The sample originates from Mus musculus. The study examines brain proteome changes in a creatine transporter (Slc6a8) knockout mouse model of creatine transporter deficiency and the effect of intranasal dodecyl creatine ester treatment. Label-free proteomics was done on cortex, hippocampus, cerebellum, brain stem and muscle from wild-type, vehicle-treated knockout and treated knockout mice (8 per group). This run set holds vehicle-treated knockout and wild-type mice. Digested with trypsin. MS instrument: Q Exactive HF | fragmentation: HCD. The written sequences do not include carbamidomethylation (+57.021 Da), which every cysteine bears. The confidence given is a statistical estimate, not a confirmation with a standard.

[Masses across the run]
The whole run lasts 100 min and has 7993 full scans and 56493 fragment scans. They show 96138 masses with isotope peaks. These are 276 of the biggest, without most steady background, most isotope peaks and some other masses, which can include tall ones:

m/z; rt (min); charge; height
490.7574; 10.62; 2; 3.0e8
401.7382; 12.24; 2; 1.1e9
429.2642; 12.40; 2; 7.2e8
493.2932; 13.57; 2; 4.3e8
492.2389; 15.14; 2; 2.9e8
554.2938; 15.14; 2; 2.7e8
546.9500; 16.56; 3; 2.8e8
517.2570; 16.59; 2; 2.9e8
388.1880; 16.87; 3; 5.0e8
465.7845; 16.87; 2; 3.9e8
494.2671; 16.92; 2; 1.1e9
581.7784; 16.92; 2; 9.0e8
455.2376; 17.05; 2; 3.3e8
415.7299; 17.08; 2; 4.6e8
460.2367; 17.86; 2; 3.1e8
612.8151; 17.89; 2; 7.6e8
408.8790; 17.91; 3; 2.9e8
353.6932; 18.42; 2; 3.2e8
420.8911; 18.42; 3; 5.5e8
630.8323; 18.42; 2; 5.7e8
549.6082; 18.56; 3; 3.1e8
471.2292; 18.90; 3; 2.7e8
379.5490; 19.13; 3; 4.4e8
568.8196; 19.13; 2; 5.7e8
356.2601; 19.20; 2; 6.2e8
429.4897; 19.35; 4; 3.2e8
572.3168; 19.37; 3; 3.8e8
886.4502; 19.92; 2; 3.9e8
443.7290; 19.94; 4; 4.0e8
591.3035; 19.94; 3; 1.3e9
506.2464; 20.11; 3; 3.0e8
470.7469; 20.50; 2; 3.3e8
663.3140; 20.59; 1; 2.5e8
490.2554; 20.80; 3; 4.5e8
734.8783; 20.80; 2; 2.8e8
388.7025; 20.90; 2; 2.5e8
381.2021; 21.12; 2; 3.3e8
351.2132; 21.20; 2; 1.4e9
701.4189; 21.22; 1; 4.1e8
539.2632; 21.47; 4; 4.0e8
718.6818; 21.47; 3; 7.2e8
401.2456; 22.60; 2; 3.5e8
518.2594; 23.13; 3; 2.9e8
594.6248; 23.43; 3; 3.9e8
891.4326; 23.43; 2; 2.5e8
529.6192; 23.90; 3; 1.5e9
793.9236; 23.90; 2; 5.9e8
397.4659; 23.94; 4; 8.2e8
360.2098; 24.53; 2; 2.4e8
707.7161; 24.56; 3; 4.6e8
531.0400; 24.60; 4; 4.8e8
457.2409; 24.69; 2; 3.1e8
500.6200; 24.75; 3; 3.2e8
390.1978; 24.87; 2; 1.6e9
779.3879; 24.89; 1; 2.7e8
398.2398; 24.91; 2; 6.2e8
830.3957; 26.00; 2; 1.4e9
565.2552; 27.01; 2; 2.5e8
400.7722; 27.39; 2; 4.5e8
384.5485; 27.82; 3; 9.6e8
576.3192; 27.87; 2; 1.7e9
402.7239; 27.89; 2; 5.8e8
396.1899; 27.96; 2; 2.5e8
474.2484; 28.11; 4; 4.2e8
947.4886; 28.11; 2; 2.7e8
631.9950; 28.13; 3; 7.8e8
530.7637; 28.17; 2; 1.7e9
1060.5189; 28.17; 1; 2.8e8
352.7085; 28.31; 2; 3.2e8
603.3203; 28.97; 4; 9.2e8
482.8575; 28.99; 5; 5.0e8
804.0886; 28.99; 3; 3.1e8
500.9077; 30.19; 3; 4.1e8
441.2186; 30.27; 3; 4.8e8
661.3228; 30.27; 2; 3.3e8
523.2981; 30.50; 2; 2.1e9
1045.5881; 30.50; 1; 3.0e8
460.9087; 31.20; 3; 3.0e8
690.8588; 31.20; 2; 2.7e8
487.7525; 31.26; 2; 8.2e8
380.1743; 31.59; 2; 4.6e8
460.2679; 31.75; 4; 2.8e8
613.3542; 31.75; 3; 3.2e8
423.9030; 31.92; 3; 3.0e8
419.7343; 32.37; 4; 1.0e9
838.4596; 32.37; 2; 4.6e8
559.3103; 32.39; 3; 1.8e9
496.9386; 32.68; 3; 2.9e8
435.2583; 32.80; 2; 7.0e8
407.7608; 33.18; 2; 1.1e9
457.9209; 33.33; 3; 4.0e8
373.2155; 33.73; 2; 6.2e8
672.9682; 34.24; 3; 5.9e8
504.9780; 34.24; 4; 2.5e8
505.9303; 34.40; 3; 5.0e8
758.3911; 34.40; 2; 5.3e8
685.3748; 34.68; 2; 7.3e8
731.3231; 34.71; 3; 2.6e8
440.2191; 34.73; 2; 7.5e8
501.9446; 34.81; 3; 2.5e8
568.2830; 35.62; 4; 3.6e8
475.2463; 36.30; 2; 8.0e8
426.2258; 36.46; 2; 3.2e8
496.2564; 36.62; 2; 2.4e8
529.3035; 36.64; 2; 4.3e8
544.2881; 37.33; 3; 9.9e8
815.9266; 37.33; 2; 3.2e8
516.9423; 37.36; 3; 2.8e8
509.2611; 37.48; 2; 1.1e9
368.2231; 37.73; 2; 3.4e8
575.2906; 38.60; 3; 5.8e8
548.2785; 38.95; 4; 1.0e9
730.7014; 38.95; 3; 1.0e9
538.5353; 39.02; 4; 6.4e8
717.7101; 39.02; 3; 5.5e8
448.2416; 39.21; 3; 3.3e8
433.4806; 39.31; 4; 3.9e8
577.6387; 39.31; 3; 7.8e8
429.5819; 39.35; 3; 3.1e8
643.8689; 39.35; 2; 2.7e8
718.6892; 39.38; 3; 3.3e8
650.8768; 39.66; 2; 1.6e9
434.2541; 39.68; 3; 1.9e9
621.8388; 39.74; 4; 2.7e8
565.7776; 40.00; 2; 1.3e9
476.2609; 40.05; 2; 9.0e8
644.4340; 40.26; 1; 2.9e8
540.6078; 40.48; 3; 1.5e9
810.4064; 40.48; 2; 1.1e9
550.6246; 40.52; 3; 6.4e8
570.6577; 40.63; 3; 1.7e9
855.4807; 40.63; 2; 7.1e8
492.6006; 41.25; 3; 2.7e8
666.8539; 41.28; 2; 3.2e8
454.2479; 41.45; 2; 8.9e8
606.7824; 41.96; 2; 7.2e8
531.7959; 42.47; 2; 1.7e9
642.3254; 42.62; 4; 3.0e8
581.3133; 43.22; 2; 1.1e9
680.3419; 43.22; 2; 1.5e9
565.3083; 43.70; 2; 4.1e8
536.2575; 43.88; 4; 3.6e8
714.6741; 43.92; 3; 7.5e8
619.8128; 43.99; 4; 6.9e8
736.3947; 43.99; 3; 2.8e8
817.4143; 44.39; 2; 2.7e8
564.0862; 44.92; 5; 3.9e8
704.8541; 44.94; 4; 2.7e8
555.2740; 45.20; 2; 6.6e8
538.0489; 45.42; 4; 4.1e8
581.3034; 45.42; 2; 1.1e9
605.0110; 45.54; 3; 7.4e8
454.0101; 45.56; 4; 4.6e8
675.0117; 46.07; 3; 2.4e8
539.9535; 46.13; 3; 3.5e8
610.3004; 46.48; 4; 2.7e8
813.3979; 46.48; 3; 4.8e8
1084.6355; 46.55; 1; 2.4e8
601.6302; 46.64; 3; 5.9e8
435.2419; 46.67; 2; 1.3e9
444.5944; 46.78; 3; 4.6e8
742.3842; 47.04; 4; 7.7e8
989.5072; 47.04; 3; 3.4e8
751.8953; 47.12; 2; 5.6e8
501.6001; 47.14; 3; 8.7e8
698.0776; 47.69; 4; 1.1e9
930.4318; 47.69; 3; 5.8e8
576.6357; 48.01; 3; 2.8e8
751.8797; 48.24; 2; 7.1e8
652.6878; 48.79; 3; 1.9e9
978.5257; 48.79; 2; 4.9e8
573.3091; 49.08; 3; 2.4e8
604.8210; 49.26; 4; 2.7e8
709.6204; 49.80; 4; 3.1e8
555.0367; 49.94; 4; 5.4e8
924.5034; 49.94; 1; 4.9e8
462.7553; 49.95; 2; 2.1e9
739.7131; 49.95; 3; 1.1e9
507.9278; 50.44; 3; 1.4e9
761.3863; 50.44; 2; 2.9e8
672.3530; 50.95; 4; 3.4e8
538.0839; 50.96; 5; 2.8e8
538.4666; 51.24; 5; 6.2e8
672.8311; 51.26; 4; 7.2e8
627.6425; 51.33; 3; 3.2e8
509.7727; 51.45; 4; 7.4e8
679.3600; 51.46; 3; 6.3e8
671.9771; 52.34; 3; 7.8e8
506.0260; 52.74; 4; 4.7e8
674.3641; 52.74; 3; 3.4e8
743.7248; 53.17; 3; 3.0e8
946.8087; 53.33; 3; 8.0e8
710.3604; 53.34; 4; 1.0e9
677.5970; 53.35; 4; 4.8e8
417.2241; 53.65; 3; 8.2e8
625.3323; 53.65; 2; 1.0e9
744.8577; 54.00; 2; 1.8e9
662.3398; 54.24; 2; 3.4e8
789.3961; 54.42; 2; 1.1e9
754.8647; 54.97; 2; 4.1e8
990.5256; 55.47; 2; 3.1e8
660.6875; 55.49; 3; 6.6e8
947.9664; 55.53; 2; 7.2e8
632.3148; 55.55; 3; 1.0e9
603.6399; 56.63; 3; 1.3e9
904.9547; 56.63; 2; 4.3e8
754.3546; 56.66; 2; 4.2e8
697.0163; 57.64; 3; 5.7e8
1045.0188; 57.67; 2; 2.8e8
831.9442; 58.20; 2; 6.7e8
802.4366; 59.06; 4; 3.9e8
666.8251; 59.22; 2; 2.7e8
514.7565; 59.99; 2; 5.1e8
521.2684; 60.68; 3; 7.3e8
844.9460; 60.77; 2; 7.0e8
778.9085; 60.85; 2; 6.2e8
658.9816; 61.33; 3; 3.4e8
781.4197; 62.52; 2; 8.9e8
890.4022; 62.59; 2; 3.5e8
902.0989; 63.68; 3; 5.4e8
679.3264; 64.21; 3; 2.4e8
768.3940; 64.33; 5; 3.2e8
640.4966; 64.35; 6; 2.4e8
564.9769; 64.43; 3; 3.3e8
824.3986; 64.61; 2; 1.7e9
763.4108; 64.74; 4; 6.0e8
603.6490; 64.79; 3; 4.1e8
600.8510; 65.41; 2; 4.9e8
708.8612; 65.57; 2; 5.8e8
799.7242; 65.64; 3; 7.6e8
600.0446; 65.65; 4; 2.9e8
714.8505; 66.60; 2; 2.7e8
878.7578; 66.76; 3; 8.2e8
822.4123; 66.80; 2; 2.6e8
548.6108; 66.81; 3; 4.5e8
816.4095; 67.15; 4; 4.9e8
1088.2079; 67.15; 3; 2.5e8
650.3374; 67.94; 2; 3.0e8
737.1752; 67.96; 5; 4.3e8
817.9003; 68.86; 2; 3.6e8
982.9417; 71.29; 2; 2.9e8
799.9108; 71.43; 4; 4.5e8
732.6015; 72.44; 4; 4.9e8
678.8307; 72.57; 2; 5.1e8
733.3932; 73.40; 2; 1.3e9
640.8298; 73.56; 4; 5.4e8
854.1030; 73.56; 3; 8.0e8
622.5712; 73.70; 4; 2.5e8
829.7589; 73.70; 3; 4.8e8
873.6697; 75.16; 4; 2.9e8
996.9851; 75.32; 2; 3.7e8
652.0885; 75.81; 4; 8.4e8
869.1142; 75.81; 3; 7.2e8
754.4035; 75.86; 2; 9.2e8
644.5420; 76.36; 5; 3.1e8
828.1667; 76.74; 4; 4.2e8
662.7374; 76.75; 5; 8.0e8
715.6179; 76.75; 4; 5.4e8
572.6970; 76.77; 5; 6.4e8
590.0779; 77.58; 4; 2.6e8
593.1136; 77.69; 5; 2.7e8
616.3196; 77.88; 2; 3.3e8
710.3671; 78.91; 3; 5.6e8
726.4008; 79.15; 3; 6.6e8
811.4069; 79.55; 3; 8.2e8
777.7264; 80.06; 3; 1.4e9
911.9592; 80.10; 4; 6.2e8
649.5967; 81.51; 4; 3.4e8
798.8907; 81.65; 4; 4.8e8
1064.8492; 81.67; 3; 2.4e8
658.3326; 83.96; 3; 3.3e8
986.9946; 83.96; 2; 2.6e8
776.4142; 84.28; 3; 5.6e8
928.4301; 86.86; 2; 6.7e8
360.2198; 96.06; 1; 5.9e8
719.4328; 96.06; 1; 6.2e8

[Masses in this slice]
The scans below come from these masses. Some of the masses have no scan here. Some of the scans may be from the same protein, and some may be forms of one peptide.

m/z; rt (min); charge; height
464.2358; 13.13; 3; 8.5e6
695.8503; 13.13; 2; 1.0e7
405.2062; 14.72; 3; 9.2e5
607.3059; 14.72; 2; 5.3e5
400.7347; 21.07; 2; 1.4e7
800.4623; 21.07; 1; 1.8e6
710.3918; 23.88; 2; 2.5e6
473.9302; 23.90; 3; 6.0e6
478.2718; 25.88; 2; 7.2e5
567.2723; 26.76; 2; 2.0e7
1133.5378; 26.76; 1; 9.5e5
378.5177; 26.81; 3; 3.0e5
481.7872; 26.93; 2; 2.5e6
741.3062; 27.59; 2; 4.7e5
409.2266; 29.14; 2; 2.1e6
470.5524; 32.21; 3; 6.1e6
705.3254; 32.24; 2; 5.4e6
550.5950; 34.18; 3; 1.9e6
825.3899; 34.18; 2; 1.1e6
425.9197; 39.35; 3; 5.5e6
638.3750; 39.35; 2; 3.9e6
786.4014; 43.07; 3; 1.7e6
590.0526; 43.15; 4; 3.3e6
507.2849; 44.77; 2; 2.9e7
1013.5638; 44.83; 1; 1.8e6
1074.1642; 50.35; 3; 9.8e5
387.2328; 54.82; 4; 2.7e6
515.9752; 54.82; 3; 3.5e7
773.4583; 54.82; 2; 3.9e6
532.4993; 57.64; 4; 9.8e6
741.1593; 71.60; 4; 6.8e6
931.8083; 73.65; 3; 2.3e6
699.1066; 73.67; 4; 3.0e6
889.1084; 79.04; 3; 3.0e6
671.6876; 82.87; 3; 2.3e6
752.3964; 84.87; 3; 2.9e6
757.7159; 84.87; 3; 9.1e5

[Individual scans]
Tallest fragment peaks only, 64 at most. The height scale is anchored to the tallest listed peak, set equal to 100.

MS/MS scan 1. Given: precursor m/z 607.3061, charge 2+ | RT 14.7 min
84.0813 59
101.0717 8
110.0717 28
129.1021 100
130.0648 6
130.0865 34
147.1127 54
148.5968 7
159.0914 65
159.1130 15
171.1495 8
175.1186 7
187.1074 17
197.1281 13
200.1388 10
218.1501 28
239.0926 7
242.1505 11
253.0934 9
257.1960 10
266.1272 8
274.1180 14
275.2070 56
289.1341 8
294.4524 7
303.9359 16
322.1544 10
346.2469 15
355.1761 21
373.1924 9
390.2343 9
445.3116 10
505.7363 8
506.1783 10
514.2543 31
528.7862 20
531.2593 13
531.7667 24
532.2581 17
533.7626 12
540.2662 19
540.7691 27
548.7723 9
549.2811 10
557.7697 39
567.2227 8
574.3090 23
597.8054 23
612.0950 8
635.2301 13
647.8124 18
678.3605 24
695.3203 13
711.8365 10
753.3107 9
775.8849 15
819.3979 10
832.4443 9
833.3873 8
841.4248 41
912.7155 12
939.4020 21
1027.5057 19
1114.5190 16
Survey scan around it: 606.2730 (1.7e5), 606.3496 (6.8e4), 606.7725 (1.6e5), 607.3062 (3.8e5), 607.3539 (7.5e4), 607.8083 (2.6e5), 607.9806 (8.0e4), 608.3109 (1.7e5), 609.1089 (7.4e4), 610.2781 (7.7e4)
Fragment annotation: [(147.1127, "y1"), (275.2070, "y2"), (390.2343, "y3"), (678.3605, "y5"), (841.4248, "y6"), (1027.5057, "y7"), (514.2543, "y7^2"), (557.7697, "y8^2"), (187.1074, "b2"), (939.4020, "b7"), (129.1021, "y1-18"), (130.0865, "y1-17"), (257.1960, "y2-18"), (505.7363, "y7-17^2"), (355.1761, "b3-18"), (159.1130, "a2"), (274.1180, "int SW"), (289.1341, "int CK"), (532.2581, "int CKDK"), (567.2227, "int YCKD"), (84.0813, "imm. K-17"), (159.0914, "imm. W")]
Putative peptide: VSWYCKDKK (0.99)
Source protein: Titin (Ttn, A2ASS6)

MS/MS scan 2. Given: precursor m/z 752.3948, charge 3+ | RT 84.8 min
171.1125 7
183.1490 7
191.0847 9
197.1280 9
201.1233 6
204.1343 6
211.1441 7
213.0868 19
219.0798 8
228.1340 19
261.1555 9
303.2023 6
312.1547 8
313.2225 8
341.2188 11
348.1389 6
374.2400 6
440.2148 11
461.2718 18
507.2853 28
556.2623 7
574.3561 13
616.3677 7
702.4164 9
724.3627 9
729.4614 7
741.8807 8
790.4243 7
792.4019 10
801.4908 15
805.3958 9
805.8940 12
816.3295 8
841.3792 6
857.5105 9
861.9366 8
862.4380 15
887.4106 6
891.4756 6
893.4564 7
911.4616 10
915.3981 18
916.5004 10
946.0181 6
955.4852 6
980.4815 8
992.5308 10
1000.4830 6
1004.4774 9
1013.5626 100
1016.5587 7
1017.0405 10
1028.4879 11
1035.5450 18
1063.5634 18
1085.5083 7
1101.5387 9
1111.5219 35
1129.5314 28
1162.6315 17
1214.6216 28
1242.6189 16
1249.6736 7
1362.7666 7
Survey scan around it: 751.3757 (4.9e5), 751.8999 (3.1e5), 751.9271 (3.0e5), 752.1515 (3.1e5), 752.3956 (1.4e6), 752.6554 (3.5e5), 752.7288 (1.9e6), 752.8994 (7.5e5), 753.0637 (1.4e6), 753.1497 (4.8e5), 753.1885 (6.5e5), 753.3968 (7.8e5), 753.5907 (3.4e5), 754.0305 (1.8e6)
Fragment annotation: -
Putative peptide: unknown

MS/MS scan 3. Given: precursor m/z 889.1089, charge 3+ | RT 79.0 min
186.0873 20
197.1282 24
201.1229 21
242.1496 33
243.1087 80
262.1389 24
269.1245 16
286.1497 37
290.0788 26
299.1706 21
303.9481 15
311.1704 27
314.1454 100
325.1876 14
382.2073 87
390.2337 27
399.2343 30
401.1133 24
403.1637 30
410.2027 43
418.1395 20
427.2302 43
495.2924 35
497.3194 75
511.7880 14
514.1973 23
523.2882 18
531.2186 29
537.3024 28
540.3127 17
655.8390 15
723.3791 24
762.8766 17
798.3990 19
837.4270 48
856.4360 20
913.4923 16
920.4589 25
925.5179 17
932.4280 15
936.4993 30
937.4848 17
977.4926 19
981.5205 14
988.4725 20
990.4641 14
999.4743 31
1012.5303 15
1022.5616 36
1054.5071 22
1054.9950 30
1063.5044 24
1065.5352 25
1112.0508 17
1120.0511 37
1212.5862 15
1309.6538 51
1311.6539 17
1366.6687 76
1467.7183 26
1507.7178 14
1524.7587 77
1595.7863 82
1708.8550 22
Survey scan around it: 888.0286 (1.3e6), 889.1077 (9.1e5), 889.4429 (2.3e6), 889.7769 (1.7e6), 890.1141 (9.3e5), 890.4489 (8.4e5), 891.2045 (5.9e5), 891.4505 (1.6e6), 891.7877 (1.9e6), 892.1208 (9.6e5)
Fragment annotation: [(262.1389, "y2"), (390.2337, "y3"), (537.3024, "y4"), (723.3791, "y5"), (837.4270, "y6"), (936.4993, "y7"), (1065.5352, "y8"), (1309.6538, "y10"), (1366.6687, "y11"), (1467.7183, "y12"), (1524.7587, "y13"), (762.8766, "y13^2"), (1595.7863, "y14"), (798.3990, "y14^2"), (1708.8550, "y15"), (999.4743, "y17^2"), (1063.5044, "y18^2"), (1120.0511, "y19^2"), (243.1087, "b3"), (314.1454, "b4"), (427.2302, "b5"), (540.3127, "b6"), (1507.7178, "y13-17"), (990.4641, "y17-18^2"), (1054.5071, "y18-18^2"), (1054.9950, "y18-17^2"), (410.2027, "b5-17"), (523.2882, "b6-17"), (286.1497, "a4"), (399.2343, "a5"), (186.0873, "int AN"), (242.1496, "int LQ"), (290.0788, "int CE"), (299.1706, "int NAL"), (403.1637, "int CEI"), (418.1395, "int QCE"), (531.2186, "int LQCE")]
Putative peptide: GANALLQCEIAGTGPFEVNWFKDK (0.99)
Source protein: Titin (Ttn, A2ASS6)

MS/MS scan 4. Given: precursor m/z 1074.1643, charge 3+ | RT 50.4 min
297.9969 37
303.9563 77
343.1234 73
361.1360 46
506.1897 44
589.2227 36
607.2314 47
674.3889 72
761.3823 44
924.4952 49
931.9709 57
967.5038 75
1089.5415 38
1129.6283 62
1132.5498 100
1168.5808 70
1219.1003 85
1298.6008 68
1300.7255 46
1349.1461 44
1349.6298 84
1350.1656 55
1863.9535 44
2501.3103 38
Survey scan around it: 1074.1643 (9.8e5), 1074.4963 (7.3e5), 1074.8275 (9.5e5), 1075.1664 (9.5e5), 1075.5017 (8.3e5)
Fragment annotation: [(674.3889, "y6"), (1129.6283, "y10"), (931.9709, "y19^2"), (967.5038, "y20^2"), (1132.5498, "y23^2"), (1298.6008, "y26^2"), (1349.1461, "y27^2"), (361.1360, "b4"), (343.1234, "b4-18"), (506.1897, "b5-18"), (607.2314, "b6-18")]
Putative peptide: DSGTYTCTASNEAGSSSSSAAVAVREPPSFVK (0.90)
Source protein: Titin (Ttn, A2ASS6)

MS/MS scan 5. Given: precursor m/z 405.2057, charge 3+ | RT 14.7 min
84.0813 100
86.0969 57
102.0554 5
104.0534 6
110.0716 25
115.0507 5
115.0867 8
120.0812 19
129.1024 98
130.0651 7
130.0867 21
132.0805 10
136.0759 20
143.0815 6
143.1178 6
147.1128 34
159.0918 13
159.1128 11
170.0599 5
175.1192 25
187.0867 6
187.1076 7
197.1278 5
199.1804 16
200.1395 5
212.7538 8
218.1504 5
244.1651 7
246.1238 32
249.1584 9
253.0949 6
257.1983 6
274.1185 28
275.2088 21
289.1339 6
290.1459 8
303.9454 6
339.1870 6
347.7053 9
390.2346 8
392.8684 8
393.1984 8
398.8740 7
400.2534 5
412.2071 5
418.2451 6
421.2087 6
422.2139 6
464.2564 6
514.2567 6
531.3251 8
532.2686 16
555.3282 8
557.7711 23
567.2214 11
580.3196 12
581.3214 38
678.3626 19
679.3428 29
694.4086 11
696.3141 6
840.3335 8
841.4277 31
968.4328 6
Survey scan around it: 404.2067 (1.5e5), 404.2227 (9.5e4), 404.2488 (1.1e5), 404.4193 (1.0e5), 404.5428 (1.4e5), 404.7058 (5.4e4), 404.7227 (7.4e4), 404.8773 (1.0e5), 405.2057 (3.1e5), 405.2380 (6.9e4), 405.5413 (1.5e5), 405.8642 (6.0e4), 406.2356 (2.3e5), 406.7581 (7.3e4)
Same neutral mass as scan 1, at another charge and at about the same time. Shared peaks include that scan's b2, y1, y2, y3, y5, y6, y7^2 and y8^2.
Fragment annotation: [(147.1128, "y1"), (275.2088, "y2"), (390.2346, "y3"), (678.3626, "y5"), (841.4277, "y6"), (421.2087, "y6^2"), (514.2567, "y7^2"), (557.7711, "y8^2"), (187.1076, "b2"), (129.1024, "y1-18"), (130.0867, "y1-17"), (257.1983, "y2-18"), (412.2071, "y6-18^2"), (159.1128, "a2"), (567.2214, "int YCKD"), (84.0813, "imm. K-17"), (136.0759, "imm. Y"), (159.0918, "imm. W")]
Putative peptide: VSWYCKDKK (0.99)
Source protein: Titin (Ttn, A2ASS6)

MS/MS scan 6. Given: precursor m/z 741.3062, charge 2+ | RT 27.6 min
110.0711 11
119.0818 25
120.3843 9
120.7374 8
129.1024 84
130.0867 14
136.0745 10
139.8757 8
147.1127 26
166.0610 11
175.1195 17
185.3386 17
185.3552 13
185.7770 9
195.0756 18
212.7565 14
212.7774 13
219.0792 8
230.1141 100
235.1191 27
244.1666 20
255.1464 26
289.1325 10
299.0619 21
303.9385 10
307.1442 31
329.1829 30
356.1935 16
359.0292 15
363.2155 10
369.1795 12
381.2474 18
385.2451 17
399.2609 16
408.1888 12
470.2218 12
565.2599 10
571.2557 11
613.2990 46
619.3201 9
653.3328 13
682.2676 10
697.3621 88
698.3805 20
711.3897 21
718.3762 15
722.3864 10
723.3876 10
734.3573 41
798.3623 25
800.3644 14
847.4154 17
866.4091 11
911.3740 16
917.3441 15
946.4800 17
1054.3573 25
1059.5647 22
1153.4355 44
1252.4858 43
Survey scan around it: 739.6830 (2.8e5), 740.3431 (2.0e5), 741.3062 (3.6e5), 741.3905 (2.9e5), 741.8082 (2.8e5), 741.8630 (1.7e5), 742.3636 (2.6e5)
Fragment annotation: [(147.1127, "y1"), (307.1442, "y2"), (408.1888, "y3"), (571.2557, "y4"), (917.3441, "y7"), (1054.3573, "y8"), (1153.4355, "y9"), (1252.4858, "y10"), (230.1141, "b2"), (329.1829, "b3"), (565.2599, "b5"), (129.1024, "y1-18"), (130.0867, "y1-17"), (289.1325, "y2-18"), (682.2676, "y11-17^2"), (136.0745, "imm. Y")]
Putative peptide: TQVVDCGEYTCK + a sodium ion in place of a proton (+21.982 Da) (site open) (0.90)
Source protein: Titin (Ttn, A2ASS6)

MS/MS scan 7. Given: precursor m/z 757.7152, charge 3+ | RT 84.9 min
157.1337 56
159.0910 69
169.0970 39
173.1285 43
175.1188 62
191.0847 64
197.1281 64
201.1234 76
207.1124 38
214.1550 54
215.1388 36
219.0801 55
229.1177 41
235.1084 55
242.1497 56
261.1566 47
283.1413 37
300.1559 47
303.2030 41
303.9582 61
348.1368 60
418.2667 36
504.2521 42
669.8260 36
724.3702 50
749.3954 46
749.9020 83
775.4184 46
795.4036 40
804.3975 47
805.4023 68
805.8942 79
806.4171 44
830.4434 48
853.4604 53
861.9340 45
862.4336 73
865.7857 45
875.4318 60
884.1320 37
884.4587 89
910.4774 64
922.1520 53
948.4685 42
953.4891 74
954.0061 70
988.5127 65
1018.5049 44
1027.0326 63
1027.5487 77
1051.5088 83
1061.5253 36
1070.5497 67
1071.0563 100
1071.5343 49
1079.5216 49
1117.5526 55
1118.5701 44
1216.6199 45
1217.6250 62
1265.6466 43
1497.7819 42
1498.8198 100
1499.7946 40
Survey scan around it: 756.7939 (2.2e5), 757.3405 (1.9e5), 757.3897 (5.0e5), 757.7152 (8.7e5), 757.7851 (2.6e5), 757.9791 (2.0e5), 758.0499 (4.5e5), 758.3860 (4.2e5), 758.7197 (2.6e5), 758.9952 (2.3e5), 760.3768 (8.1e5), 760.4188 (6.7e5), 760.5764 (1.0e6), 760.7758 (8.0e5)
Fragment annotation: [(261.1566, "y3"), (1051.5088, "y10"), (1265.6466, "y12"), (953.4891, "y19^2"), (1027.0326, "y20^2"), (1070.5497, "y21^2"), (219.0801, "b2"), (348.1368, "b3-18"), (191.0847, "a2"), (1071.0563, "y21^2 13C")]
Putative peptide: MSFSNGVAVLTIPDVQISLGGK with a calcium ion in place of two protons (+37.947 Da); the site is not settled (0.25); else MSTTGFVPCRRSSTSQISLR (0.15)
Source protein: Titin (Ttn, A2ASS6), if the peptide is right

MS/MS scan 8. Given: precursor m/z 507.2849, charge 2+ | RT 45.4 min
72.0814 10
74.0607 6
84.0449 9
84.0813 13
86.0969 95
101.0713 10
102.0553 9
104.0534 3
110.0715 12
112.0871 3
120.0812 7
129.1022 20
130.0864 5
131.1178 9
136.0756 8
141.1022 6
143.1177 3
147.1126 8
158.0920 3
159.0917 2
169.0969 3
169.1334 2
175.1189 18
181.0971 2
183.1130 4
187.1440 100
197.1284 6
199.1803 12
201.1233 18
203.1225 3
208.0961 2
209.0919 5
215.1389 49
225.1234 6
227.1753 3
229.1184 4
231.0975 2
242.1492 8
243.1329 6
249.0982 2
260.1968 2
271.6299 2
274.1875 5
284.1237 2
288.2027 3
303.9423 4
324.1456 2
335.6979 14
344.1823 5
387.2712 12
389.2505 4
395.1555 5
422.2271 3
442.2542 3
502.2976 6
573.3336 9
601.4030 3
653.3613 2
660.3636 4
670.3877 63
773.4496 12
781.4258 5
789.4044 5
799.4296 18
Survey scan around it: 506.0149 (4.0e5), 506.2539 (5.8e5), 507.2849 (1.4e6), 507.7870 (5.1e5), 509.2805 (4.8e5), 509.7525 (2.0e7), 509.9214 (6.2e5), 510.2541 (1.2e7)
Fragment annotation: [(175.1189, "y1"), (274.1875, "y2"), (387.2712, "y3"), (502.2976, "y4"), (573.3336, "y5"), (670.3877, "y6"), (335.6979, "y6^2"), (799.4296, "y7"), (215.1389, "b2"), (344.1823, "b3"), (158.0920, "y1-17"), (653.3613, "y6-17"), (781.4258, "y7-18"), (197.1284, "b2-18"), (74.0607, "a1"), (187.1440, "a2"), (141.1022, "int PA-28"), (169.0969, "int PA"), (201.1233, "int DI-28"), (225.1234, "int LE-18"), (229.1184, "int DI"), (243.1329, "int LE"), (284.1237, "int PAD"), (72.0814, "imm. V"), (84.0449, "imm. E-18"), (86.0969, "imm. L/I"), (102.0553, "imm. E"), (112.0871, "imm. R-17")]
Putative peptide: TLEPADIVR (0.99)
Source protein: Titin (Ttn, A2ASS6)

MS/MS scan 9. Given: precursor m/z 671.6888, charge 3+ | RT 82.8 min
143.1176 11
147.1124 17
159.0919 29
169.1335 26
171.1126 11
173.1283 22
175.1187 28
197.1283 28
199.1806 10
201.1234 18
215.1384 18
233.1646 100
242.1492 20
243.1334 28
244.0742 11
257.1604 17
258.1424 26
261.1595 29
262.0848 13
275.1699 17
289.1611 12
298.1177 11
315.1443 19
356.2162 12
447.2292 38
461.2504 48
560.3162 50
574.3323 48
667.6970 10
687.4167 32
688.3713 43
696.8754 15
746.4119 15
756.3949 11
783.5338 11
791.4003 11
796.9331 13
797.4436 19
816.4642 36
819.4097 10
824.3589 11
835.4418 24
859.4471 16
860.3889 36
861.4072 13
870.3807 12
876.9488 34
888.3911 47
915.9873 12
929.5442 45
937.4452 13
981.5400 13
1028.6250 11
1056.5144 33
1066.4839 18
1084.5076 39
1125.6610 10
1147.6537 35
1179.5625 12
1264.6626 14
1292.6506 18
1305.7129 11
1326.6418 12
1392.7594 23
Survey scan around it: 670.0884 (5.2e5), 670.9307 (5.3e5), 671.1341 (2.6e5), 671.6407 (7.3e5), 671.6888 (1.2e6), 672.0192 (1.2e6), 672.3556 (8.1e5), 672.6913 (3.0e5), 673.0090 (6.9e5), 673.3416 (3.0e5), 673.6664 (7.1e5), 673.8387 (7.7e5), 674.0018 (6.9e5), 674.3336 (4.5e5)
Fragment annotation: -
Putative peptide: not identified

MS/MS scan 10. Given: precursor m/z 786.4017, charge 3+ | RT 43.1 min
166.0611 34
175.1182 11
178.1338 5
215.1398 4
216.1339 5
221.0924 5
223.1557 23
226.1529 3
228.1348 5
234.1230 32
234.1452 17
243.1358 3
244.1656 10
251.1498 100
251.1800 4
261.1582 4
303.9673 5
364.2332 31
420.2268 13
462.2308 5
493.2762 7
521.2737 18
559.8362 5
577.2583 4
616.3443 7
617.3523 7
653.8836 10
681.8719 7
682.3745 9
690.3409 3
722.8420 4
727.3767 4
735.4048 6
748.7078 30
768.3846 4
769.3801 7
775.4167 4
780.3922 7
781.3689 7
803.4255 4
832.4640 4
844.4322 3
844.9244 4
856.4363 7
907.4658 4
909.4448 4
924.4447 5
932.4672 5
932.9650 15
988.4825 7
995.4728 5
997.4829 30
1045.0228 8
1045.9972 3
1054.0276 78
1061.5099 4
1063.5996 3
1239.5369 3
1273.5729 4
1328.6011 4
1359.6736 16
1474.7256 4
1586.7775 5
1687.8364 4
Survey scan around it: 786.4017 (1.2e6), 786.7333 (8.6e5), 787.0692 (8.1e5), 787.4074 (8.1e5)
Fragment annotation: [(234.1452, "y2"), (420.2268, "y3"), (521.2737, "y4"), (735.4048, "y6"), (559.8362, "y9^2"), (617.3523, "y10^2"), (681.8719, "y11^2"), (932.9650, "y15^2"), (997.4829, "y16^2"), (1054.0276, "y17^2"), (748.7078, "y18^3"), (251.1498, "b2"), (364.2332, "b3"), (493.2762, "b4"), (781.3689, "b6"), (995.4728, "b8"), (1239.5369, "b10"), (216.1339, "y2-18"), (616.3443, "y5-18"), (844.4322, "y14-17^2"), (924.4447, "y15-17^2"), (988.4825, "y16-18^2"), (1045.0228, "y17-18^2"), (223.1557, "a2"), (780.3922, "p-18^3"), (215.1398, "int TI"), (228.1348, "int QV"), (243.1358, "int LE"), (682.3745, "y11^2 13C")]
Putative peptide: IHLECQVDEDRKVTITWSK (0.99)
Source protein: Titin (Ttn, A2ASS6)

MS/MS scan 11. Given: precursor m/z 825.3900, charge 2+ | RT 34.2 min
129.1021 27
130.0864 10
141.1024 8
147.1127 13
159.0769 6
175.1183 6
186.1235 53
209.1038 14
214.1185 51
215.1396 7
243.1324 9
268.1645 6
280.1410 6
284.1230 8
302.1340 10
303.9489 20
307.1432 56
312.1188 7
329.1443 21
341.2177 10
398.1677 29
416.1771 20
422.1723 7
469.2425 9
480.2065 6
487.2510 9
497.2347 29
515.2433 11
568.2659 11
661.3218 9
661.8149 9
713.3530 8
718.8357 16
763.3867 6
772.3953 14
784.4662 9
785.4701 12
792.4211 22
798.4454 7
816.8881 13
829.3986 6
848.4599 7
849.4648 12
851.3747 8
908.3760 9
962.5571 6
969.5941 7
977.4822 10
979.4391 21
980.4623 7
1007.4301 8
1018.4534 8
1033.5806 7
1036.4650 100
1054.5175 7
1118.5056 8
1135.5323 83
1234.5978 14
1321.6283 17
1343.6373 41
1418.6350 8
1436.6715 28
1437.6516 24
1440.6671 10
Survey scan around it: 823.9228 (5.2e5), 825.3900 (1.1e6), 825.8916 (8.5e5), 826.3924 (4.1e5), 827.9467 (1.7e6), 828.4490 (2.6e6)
Fragment annotation: [(147.1127, "y1"), (307.1432, "y2"), (422.1723, "y3"), (851.3747, "y6"), (979.4391, "y8"), (1036.4650, "y9"), (1135.5323, "y10"), (568.2659, "y10^2"), (1234.5978, "y11"), (1321.6283, "y12"), (661.3218, "y12^2"), (1436.6715, "y13"), (718.8357, "y13^2"), (214.1185, "b2"), (329.1443, "b3"), (416.1771, "b4"), (515.2433, "b5"), (1343.6373, "b13"), (129.1021, "y1-18"), (130.0864, "y1-17"), (1018.4534, "y9-18"), (1118.5056, "y10-17"), (1418.6350, "y13-18"), (312.1188, "b3-17"), (398.1677, "b4-18"), (497.2347, "b5-18"), (186.1235, "a2"), (487.2510, "a5"), (816.8881, "p-17^2"), (284.1230, "int VDS-18"), (302.1340, "int VDS")]
Putative peptide: NVDSVVGGACRLDCK (0.99)
Source protein: Titin (Ttn, A2ASS6)

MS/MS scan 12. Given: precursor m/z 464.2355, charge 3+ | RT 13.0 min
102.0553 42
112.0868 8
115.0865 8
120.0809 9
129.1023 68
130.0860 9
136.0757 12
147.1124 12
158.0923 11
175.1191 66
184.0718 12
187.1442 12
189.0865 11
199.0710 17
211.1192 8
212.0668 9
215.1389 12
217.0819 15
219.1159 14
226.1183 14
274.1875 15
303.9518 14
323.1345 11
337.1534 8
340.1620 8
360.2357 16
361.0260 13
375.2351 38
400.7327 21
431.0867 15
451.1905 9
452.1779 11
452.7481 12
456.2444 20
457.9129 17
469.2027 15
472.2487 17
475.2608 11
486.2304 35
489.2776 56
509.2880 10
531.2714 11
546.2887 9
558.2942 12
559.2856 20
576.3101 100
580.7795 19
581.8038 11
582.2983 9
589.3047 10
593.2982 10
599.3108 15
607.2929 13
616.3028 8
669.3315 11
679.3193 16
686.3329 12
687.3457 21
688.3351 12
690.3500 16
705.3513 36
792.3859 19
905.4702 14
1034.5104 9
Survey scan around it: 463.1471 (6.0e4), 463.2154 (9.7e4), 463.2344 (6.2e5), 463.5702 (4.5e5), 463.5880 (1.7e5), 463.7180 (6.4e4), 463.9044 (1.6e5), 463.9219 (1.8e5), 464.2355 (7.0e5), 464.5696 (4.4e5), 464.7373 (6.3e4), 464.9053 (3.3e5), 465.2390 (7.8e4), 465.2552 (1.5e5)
Fragment annotation: [(175.1191, "y1"), (274.1875, "y2"), (375.2351, "y3"), (489.2776, "y4"), (576.3101, "y5"), (705.3513, "y6"), (792.3859, "y7"), (905.4702, "y8"), (1034.5104, "y9"), (581.8038, "y10^2"), (486.2304, "b4"), (599.3108, "b5"), (158.0923, "y1-17"), (472.2487, "y4-17"), (558.2942, "y5-18"), (559.2856, "y5-17"), (687.3457, "y6-18"), (212.0668, "b2-17"), (340.1620, "b3-17"), (469.2027, "b4-17"), (189.0865, "int SE-28"), (199.0710, "int SE-18"), (217.0819, "int SE"), (102.0553, "imm. E"), (112.0868, "imm. R-17")]
Putative peptide: NNKELSESNTVR (0.99)
Source protein: Titin (Ttn, A2ASS6)

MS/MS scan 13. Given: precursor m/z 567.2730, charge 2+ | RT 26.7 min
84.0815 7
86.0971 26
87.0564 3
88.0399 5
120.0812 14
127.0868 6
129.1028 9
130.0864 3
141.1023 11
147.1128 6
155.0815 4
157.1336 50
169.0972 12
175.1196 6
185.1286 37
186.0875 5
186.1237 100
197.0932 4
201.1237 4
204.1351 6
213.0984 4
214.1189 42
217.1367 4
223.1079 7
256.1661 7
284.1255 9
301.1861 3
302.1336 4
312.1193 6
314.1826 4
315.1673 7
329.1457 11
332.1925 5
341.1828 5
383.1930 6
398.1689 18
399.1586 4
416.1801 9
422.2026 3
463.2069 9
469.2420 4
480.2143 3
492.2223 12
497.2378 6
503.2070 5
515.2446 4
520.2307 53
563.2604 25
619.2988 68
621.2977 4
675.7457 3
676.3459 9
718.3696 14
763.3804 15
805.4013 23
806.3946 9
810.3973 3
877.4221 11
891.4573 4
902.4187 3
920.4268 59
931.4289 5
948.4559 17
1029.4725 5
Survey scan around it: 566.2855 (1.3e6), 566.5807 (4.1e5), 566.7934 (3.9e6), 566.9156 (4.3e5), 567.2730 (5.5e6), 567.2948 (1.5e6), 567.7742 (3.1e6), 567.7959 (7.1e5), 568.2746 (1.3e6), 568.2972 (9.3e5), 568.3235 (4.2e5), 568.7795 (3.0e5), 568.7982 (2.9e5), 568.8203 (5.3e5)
Relative to scan 11, the neutral mass is about 516.23 Da lighter. Shared peaks include that scan's b2, b3, b4 and b5. Moved by the same mass: that scan's y8 to 463.2069 (y4 here), y9 to 520.2307 (y5 here), y10 to 619.2988 (y6 here), y11 to 718.3696 (y7 here), y12 to 805.4013 (y8 here).
Fragment annotation: [(175.1196, "y1"), (463.2069, "y4"), (520.2307, "y5"), (619.2988, "y6"), (718.3696, "y7"), (805.4013, "y8"), (920.4268, "y9"), (214.1189, "b2"), (329.1457, "b3"), (416.1801, "b4"), (515.2446, "b5"), (503.2070, "y5-17"), (902.4187, "y9-18"), (197.0932, "b2-17"), (312.1193, "b3-17"), (398.1689, "b4-18"), (497.2378, "b5-18"), (87.0564, "a1"), (186.1237, "a2"), (186.0875, "int GGA"), (256.1661, "int VVG"), (284.1255, "int VDS-18"), (302.1336, "int VDS"), (88.0399, "imm. D")]
Putative peptide: NVDSVVGGACR (0.99)
Source protein: Titin (Ttn, A2ASS6)

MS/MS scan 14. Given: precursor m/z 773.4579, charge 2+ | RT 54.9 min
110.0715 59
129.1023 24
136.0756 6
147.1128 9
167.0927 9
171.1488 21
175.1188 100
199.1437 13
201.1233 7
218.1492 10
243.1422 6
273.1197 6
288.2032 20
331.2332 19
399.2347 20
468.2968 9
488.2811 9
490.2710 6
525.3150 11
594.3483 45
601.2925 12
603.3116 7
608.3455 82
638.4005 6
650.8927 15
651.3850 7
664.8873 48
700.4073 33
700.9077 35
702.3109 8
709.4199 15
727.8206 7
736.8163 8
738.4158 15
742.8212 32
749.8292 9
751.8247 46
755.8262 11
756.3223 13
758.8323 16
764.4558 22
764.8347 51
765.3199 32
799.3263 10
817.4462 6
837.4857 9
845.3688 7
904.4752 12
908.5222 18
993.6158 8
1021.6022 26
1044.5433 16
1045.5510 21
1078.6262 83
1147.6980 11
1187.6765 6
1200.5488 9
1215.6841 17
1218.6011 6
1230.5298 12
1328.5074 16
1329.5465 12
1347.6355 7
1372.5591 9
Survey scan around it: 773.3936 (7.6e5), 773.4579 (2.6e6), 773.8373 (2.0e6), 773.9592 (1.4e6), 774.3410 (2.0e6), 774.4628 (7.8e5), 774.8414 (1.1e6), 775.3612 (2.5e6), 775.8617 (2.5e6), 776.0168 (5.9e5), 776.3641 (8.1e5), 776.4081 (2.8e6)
Fragment annotation: [(147.1128, "y1"), (218.1492, "y2"), (331.2332, "y3"), (468.2968, "y4"), (525.3150, "y5"), (638.4005, "y6"), (399.2347, "b3"), (738.4158, "b6"), (837.4857, "b7"), (908.5222, "b8"), (1021.6022, "b9"), (1078.6262, "b10"), (1215.6841, "b11"), (608.3455, "b11^2"), (664.8873, "b12^2"), (700.4073, "b13^2"), (129.1023, "y1-18"), (201.1233, "y2-17"), (993.6158, "a9"), (764.4558, "p-18^2"), (110.0715, "imm. H"), (700.9077, "b13^2 13C")]
Putative peptide: RIEPLEVALGHLAK (0.99)
Source protein: Titin (Ttn, A2ASS6)

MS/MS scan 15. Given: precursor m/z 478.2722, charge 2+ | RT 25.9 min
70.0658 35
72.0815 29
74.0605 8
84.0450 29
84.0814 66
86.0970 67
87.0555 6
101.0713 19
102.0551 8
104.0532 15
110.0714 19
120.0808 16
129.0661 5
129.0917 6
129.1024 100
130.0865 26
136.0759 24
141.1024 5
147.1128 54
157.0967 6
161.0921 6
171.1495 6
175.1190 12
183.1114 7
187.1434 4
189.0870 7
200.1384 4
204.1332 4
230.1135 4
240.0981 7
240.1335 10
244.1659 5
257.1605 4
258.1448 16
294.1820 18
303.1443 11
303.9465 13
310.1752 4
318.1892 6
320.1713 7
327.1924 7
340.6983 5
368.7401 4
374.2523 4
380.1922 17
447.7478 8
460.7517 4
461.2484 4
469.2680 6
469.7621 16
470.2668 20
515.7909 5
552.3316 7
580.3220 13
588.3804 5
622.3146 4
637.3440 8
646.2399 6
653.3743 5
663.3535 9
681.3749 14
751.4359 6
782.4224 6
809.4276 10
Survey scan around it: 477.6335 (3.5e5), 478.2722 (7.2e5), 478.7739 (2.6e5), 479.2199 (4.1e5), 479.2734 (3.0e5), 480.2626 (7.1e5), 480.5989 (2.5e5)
Fragment annotation: [(147.1128, "y1"), (320.1713, "b2"), (580.3220, "b4"), (681.3749, "b5"), (809.4276, "b6"), (129.1024, "y1-18"), (130.0865, "y1-17"), (257.1605, "y2-18"), (258.1448, "y2-17"), (310.1752, "y5-17^2"), (303.1443, "b2-17"), (663.3535, "b5-18"), (552.3316, "a4"), (653.3743, "a5"), (469.2680, "p-18^2"), (469.7621, "p-17^2"), (74.0605, "imm. T"), (84.0450, "imm. Q-17"), (84.0814, "imm. K-17"), (86.0970, "imm. L/I"), (101.0713, "imm. Q"), (120.0808, "imm. F"), (136.0759, "imm. Y")]
Putative peptide: YRLFTQK (0.95)
Source protein: Titin (Ttn, A2ASS6)

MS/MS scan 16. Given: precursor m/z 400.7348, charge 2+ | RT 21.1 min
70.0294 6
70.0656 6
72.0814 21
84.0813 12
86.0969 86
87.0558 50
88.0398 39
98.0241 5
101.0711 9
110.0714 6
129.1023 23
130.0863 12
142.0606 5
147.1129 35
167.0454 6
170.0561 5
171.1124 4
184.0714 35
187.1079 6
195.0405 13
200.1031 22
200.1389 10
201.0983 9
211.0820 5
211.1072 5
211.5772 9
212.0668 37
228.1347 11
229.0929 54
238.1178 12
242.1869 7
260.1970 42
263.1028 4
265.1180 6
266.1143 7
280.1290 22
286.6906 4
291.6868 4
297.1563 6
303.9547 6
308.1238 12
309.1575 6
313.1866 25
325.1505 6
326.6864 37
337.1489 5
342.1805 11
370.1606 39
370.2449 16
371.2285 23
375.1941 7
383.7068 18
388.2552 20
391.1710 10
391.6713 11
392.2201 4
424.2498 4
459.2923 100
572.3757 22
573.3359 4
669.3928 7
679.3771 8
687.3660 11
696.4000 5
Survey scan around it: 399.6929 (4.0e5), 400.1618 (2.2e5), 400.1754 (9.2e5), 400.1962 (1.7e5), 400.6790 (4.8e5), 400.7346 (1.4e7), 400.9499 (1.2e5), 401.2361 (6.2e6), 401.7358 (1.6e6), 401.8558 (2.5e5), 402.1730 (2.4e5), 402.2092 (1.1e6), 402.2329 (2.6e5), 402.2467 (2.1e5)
Fragment annotation: [(147.1129, "y1"), (260.1970, "y2"), (388.2552, "y3"), (459.2923, "y4"), (572.3757, "y5"), (286.6906, "y5^2"), (229.0929, "b2"), (342.1805, "b3"), (129.1023, "y1-18"), (130.0863, "y1-17"), (242.1869, "y2-18"), (370.2449, "y3-18"), (371.2285, "y3-17"), (669.3928, "y6-17"), (211.0820, "b2-18"), (212.0668, "b2-17"), (325.1505, "b3-17"), (87.0558, "a1"), (201.0983, "a2"), (392.2201, "p-17^2"), (200.1031, "int AQ"), (200.1389, "int NI-28"), (228.1347, "int NI"), (313.1866, "int IAQ"), (84.0813, "imm. K-17"), (86.0969, "imm. L/I"), (101.0711, "imm. Q")]
Putative peptide: NNIAQLK (0.99)
Source protein: Titin (Ttn, A2ASS6)

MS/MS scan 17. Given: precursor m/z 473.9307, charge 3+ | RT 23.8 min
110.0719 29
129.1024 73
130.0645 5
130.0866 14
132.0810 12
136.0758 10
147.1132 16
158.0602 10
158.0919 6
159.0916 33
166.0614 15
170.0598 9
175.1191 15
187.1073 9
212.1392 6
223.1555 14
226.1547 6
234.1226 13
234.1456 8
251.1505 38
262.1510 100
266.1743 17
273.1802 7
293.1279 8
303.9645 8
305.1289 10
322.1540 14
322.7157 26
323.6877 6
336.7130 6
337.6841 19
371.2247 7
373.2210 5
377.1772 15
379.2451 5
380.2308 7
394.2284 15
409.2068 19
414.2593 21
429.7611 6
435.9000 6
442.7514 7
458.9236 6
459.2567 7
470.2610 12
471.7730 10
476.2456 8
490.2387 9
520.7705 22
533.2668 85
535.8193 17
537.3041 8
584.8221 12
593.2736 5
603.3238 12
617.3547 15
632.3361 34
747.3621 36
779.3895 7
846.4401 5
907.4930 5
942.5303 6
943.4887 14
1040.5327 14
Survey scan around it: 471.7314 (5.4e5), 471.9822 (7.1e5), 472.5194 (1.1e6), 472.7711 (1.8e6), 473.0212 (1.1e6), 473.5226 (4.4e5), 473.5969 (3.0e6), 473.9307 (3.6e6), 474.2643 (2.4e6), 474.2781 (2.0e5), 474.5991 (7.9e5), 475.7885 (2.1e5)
Fragment annotation: [(147.1132, "y1"), (234.1456, "y2"), (414.2593, "y8^2"), (942.5303, "y9"), (471.7730, "y9^2"), (535.8193, "y10^2"), (617.3547, "y11^2"), (593.2736, "b4"), (129.1024, "y1-18"), (130.0866, "y1-17"), (584.8221, "b10-18^2"), (322.1540, "a2"), (136.0758, "imm. Y"), (159.0916, "imm. W")]
Putative peptide: WYKDGRPLVASK (0.95)
Source protein: Titin (Ttn, A2ASS6)
Likely interfering peptide: LHKPPVDVGVDSR [z=3] - y1 175.1191, b2 251.1505, y2 262.1510, y3 377.1772, b3 379.2451, y4 476.2456, y5 533.2668, y6 632.3361, y7 747.3621, y9 943.4887, y10 1040.5327

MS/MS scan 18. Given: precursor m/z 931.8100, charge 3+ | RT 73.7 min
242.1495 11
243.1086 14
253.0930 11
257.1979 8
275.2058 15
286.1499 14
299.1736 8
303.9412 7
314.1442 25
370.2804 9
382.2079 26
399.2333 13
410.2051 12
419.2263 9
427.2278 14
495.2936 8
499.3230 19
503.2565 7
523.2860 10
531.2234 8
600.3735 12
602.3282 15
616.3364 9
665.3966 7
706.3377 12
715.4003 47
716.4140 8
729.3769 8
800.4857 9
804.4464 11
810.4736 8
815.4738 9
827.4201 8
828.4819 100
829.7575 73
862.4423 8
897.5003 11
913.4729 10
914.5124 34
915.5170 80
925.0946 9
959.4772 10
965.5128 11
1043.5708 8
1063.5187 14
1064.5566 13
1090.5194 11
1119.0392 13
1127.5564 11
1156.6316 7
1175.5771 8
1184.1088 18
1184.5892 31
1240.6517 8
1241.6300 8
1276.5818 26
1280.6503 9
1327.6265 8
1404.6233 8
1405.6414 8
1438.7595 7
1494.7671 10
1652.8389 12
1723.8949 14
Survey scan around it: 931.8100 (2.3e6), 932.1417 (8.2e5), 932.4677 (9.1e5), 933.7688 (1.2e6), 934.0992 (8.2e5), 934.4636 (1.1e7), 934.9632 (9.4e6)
Against scan 3, the neutral mass is about 128.10 Da heavier. The peaks in common include scan 3's b3, b4 and b5. Moved by the same mass: that scan's y4 to 665.3966 (y5 here), y6 to 965.5128 (y7 here), y11 to 1494.7671 (y12 here), y13 to 1652.8389 (y14 here), y14 to 1723.8949 (y15 here).
Fragment annotation: [(275.2058, "y2"), (665.3966, "y5"), (965.5128, "y7"), (1494.7671, "y12"), (1652.8389, "y14"), (1723.8949, "y15"), (862.4423, "y15^2"), (1063.5187, "y18^2"), (1127.5564, "y19^2"), (1184.1088, "y20^2"), (1240.6517, "y21^2"), (243.1086, "b3"), (314.1442, "b4"), (427.2278, "b5"), (257.1979, "y2-18"), (1119.0392, "y19-17^2"), (1175.5771, "y20-17^2"), (410.2051, "b5-17"), (523.2860, "b6-17"), (286.1499, "a4"), (399.2333, "a5"), (242.1495, "int IAG"), (531.2234, "int LQCE")]
Putative peptide: GANALLQCEIAGTGPFEVNWFKDKK (0.90)
Source protein: Titin (Ttn, A2ASS6)

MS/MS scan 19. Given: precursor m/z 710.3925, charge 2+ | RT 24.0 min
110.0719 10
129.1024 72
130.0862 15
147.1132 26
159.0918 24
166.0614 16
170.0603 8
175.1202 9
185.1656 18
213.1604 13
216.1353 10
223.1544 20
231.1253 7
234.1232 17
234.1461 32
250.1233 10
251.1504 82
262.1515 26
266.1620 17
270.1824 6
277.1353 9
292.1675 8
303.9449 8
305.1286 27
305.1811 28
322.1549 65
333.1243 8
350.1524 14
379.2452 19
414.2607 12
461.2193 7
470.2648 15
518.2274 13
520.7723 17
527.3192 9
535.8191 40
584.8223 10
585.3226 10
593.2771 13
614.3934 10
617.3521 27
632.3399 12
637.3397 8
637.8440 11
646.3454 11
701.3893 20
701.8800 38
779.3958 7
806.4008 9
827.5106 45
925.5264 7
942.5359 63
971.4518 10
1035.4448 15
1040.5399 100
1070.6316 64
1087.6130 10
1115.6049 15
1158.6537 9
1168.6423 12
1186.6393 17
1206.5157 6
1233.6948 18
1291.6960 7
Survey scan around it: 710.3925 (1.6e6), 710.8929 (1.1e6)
Same neutral mass as scan 17, in a different charge state and at about the same time. The peaks in common include that scan's b4, y1, y2, y8^2, y9, y10^2 and y11^2.
Fragment annotation: [(147.1132, "y1"), (234.1461, "y2"), (305.1811, "y3"), (614.3934, "y6"), (827.5106, "y8"), (414.2607, "y8^2"), (942.5359, "y9"), (1070.6316, "y10"), (535.8191, "y10^2"), (1233.6948, "y11"), (617.3521, "y11^2"), (350.1524, "b2"), (593.2771, "b4"), (806.4008, "b6"), (1115.6049, "b9"), (1186.6393, "b10"), (637.3397, "b11^2"), (129.1024, "y1-18"), (130.0862, "y1-17"), (216.1353, "y2-18"), (925.5264, "y9-17"), (461.2193, "b3-17"), (1168.6423, "b10-18"), (584.8223, "b10-18^2"), (322.1549, "a2"), (1087.6130, "a9"), (701.3893, "p-18^2"), (701.8800, "p-17^2"), (185.1656, "int LV-28"), (213.1604, "int LV"), (292.1675, "int YK"), (159.0918, "imm. W"), (585.3226, "b10-18^2 13C"), (637.8440, "b11^2 13C")]
Putative peptide: WYKDGRPLVASK (0.99)
Source protein: Titin (Ttn, A2ASS6)

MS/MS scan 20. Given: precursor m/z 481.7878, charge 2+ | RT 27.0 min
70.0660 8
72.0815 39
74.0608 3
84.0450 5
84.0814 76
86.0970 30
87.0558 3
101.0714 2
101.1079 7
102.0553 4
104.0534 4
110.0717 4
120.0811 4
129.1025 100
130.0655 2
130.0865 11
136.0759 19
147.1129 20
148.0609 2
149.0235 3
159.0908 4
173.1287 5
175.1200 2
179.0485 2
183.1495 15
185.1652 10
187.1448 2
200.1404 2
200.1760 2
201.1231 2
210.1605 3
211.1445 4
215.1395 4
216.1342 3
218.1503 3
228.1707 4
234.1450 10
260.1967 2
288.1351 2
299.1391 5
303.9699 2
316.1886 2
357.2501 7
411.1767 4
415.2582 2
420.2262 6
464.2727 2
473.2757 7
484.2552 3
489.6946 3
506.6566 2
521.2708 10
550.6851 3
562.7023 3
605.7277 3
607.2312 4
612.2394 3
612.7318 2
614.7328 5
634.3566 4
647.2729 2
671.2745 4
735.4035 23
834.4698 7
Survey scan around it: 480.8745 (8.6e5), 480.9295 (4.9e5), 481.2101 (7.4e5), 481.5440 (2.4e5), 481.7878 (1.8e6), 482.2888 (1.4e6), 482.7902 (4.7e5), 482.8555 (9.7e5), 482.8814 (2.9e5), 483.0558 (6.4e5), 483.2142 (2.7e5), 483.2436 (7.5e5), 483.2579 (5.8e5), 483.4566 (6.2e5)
Relative to scan 10, the neutral mass is about 1394.62 Da lighter. Recurring here: that scan's y2, y3, y4 and y6.
Fragment annotation: [(147.1129, "y1"), (234.1450, "y2"), (420.2262, "y3"), (521.2708, "y4"), (634.3566, "y5"), (735.4035, "y6"), (834.4698, "y7"), (228.1707, "b2"), (129.1025, "y1-18"), (130.0865, "y1-17"), (216.1342, "y2-18"), (210.1605, "b2-18"), (211.1445, "b2-17"), (101.1079, "a1"), (200.1760, "a2"), (473.2757, "p-17^2"), (316.1886, "int TIT"), (415.2582, "int VTIT"), (72.0815, "imm. V"), (74.0608, "imm. T"), (84.0814, "imm. K-17"), (86.0970, "imm. L/I"), (159.0908, "imm. W")]
Putative peptide: KVTITWSK (0.99)
Source protein: Titin (Ttn, A2ASS6)

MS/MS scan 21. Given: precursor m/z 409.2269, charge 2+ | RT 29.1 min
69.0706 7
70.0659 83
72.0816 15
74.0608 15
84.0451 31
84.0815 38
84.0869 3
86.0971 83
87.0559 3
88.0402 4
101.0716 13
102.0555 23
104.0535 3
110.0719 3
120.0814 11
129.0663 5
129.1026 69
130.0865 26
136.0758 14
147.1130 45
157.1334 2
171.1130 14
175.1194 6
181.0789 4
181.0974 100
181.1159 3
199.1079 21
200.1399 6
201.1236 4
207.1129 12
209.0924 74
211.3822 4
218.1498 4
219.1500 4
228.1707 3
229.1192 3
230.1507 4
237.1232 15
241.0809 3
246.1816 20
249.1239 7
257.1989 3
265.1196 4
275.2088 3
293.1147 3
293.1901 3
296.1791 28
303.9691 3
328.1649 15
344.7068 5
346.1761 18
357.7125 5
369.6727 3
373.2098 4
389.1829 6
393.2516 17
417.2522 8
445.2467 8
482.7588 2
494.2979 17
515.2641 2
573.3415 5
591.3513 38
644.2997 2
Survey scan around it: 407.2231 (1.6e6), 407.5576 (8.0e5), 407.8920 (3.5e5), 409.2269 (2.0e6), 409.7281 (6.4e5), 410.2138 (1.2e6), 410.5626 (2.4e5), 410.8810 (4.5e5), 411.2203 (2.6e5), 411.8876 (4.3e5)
Fragment annotation: [(147.1130, "y1"), (246.1816, "y2"), (393.2516, "y3"), (494.2979, "y4"), (591.3513, "y5"), (296.1791, "y5^2"), (344.7068, "y6^2"), (129.1026, "y1-18"), (130.0865, "y1-17"), (228.1707, "y2-18"), (573.3415, "y5-18"), (209.0924, "b2-18"), (102.0555, "a1"), (199.1079, "a2"), (249.1239, "int TF"), (328.1649, "int PTF-18"), (346.1761, "int PTF"), (445.2467, "int PTFV"), (70.0659, "imm. P"), (72.0816, "imm. V"), (74.0608, "imm. T"), (84.0451, "imm. E-18"), (84.0815, "imm. K-17"), (120.0814, "imm. F")]
Putative peptide: EPPTFVK (0.99)
Source protein: Titin (Ttn, A2ASS6)

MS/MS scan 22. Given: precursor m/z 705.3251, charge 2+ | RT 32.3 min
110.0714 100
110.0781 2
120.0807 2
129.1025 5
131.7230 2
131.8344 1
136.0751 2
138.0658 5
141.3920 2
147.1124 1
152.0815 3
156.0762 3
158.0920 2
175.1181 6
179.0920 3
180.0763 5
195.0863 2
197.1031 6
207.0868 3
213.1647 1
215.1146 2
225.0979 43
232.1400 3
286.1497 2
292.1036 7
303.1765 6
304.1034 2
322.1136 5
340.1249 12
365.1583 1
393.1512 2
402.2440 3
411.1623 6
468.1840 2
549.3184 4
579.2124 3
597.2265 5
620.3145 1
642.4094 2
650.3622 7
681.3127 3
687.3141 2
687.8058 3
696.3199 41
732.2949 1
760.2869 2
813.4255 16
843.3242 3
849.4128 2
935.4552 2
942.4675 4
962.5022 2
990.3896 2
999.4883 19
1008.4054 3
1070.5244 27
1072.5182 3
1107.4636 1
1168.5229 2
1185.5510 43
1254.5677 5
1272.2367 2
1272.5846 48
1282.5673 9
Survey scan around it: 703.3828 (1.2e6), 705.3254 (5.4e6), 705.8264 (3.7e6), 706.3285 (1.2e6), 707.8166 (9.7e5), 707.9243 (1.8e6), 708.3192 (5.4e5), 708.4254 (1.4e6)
Fragment annotation: [(175.1181, "y1"), (232.1400, "y2"), (303.1765, "y3"), (402.2440, "y4"), (549.3184, "y5"), (650.3622, "y6"), (813.4255, "y7"), (942.4675, "y8"), (999.4883, "y9"), (1070.5244, "y10"), (1185.5510, "y11"), (1272.5846, "y12"), (225.0979, "b2"), (340.1249, "b3"), (411.1623, "b4"), (468.1840, "b5"), (597.2265, "b6"), (760.2869, "b7"), (1008.4054, "b9"), (1107.4636, "b10"), (158.0920, "y1-17"), (215.1146, "y2-17"), (286.1497, "y3-17"), (1168.5229, "y11-17"), (1254.5677, "y12-18"), (207.0868, "b2-18"), (322.1136, "b3-18"), (393.1512, "b4-18"), (579.2124, "b6-18"), (843.3242, "b8-18"), (990.3896, "b9-18"), (197.1031, "a2"), (732.2949, "a7"), (696.3199, "p-18^2"), (110.0714, "imm. H"), (120.0807, "imm. F"), (136.0751, "imm. Y")]
Putative peptide: HSDAGEYTFVAGR (0.99)
Source protein: Titin (Ttn, A2ASS6)

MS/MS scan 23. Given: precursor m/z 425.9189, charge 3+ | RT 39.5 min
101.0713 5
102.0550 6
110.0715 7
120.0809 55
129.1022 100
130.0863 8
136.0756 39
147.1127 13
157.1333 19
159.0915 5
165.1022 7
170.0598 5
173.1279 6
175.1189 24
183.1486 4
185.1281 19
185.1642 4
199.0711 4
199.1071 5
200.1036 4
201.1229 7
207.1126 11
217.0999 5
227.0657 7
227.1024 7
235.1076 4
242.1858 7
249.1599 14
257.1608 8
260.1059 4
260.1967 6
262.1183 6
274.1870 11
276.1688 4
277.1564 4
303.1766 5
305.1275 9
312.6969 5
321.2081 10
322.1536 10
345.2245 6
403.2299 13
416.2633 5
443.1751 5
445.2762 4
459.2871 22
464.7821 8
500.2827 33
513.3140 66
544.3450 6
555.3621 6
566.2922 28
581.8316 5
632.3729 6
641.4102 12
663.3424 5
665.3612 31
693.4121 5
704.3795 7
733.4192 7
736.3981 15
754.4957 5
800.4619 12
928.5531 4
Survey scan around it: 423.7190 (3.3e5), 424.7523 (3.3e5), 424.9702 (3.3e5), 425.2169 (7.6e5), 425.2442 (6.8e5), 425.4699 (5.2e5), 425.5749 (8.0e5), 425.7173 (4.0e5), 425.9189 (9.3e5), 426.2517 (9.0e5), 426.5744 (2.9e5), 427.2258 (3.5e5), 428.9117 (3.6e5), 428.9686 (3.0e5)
Relative to scan 16, this peptide measures about 475.28 Da heavier. The peaks in common include scan 16's y1, y2 and y4.
Fragment annotation: [(147.1127, "y1"), (260.1967, "y2"), (459.2871, "y4"), (800.4619, "y7"), (928.5531, "y8"), (464.7821, "y8^2"), (581.8316, "y10^2"), (201.1229, "b2"), (129.1022, "y1-18"), (130.0863, "y1-17"), (242.1858, "y2-18"), (173.1279, "a2"), (101.0713, "imm. Q"), (120.0809, "imm. F")]
Putative peptide: ISFKNNIAQLK (0.99)
Source protein: Titin (Ttn, A2ASS6)
Likely interfering peptide: LAVYIDR [z=2] - y1 175.1189, b2 185.1281, y3 403.2299, y4 566.2922, y5 665.3612, y6 736.3981

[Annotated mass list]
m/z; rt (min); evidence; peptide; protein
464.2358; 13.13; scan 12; NNKELSESNTVR; Ttn
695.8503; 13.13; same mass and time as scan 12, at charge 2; NNKELSESNTVR; Ttn
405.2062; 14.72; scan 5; VSWYCKDKK; Ttn
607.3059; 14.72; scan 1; VSWYCKDKK; Ttn
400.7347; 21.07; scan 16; NNIAQLK; Ttn
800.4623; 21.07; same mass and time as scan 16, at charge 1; NNIAQLK; Ttn
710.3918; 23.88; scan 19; WYKDGRPLVASK; Ttn
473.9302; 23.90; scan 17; WYKDGRPLVASK; Ttn
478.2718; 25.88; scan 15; YRLFTQK; Ttn
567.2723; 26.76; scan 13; NVDSVVGGACR; Ttn
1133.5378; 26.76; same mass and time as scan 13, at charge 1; NVDSVVGGACR; Ttn
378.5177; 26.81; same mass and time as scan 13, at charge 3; NVDSVVGGACR; Ttn
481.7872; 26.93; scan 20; KVTITWSK; Ttn
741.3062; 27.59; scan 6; TQVVDCGEYTCK with a sodium ion in place of a proton (+21.982 Da); the site is not settled; Ttn
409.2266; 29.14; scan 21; EPPTFVK; Ttn
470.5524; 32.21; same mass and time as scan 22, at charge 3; HSDAGEYTFVAGR; Ttn
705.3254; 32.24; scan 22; HSDAGEYTFVAGR; Ttn
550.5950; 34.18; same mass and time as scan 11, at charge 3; NVDSVVGGACRLDCK; Ttn
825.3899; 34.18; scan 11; NVDSVVGGACRLDCK; Ttn
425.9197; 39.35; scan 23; ISFKNNIAQLK; Ttn
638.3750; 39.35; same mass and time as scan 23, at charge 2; ISFKNNIAQLK; Ttn
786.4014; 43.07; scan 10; IHLECQVDEDRKVTITWSK; Ttn
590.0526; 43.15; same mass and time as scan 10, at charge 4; IHLECQVDEDRKVTITWSK; Ttn
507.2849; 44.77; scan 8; TLEPADIVR; Ttn
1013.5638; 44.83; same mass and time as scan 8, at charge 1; TLEPADIVR; Ttn
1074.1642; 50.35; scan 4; DSGTYTCTASNEAGSSSSSAAVAVREPPSFVK; Ttn
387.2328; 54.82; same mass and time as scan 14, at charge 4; RIEPLEVALGHLAK; Ttn
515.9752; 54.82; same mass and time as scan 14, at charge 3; RIEPLEVALGHLAK; Ttn
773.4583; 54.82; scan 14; RIEPLEVALGHLAK; Ttn
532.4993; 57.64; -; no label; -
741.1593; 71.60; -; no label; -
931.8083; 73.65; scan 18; GANALLQCEIAGTGPFEVNWFKDKK; Ttn
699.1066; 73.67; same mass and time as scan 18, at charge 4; GANALLQCEIAGTGPFEVNWFKDKK; Ttn
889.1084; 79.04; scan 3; GANALLQCEIAGTGPFEVNWFKDK; Ttn
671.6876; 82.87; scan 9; no label; -
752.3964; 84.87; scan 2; no label; -
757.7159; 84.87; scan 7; MSFSNGVAVLTIPDVQISLGGK and a calcium ion in place of two protons (+37.947 Da), position not fixed by the fragments (only a guess); Ttn, if the peptide is right

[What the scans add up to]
- Scans 1, 3, 4, 5, 6, 8, 10, 11, 12, 13, 14, 15, 16, 17, 18, 19, 20, 21, 22 and 23: 18 peptides of Titin (Ttn, A2ASS6). These scans cover residues 3218-3230, 3381-3389, 4349-4362, 4406-4417, 4549-4567, 4598-4629, 4662-4673, 4724-4757, 4765-4771, 4810-4816, 4938-4949, 4953-4963 and 5009-5023 of its 35213 residues. Scan 7 may belong here too.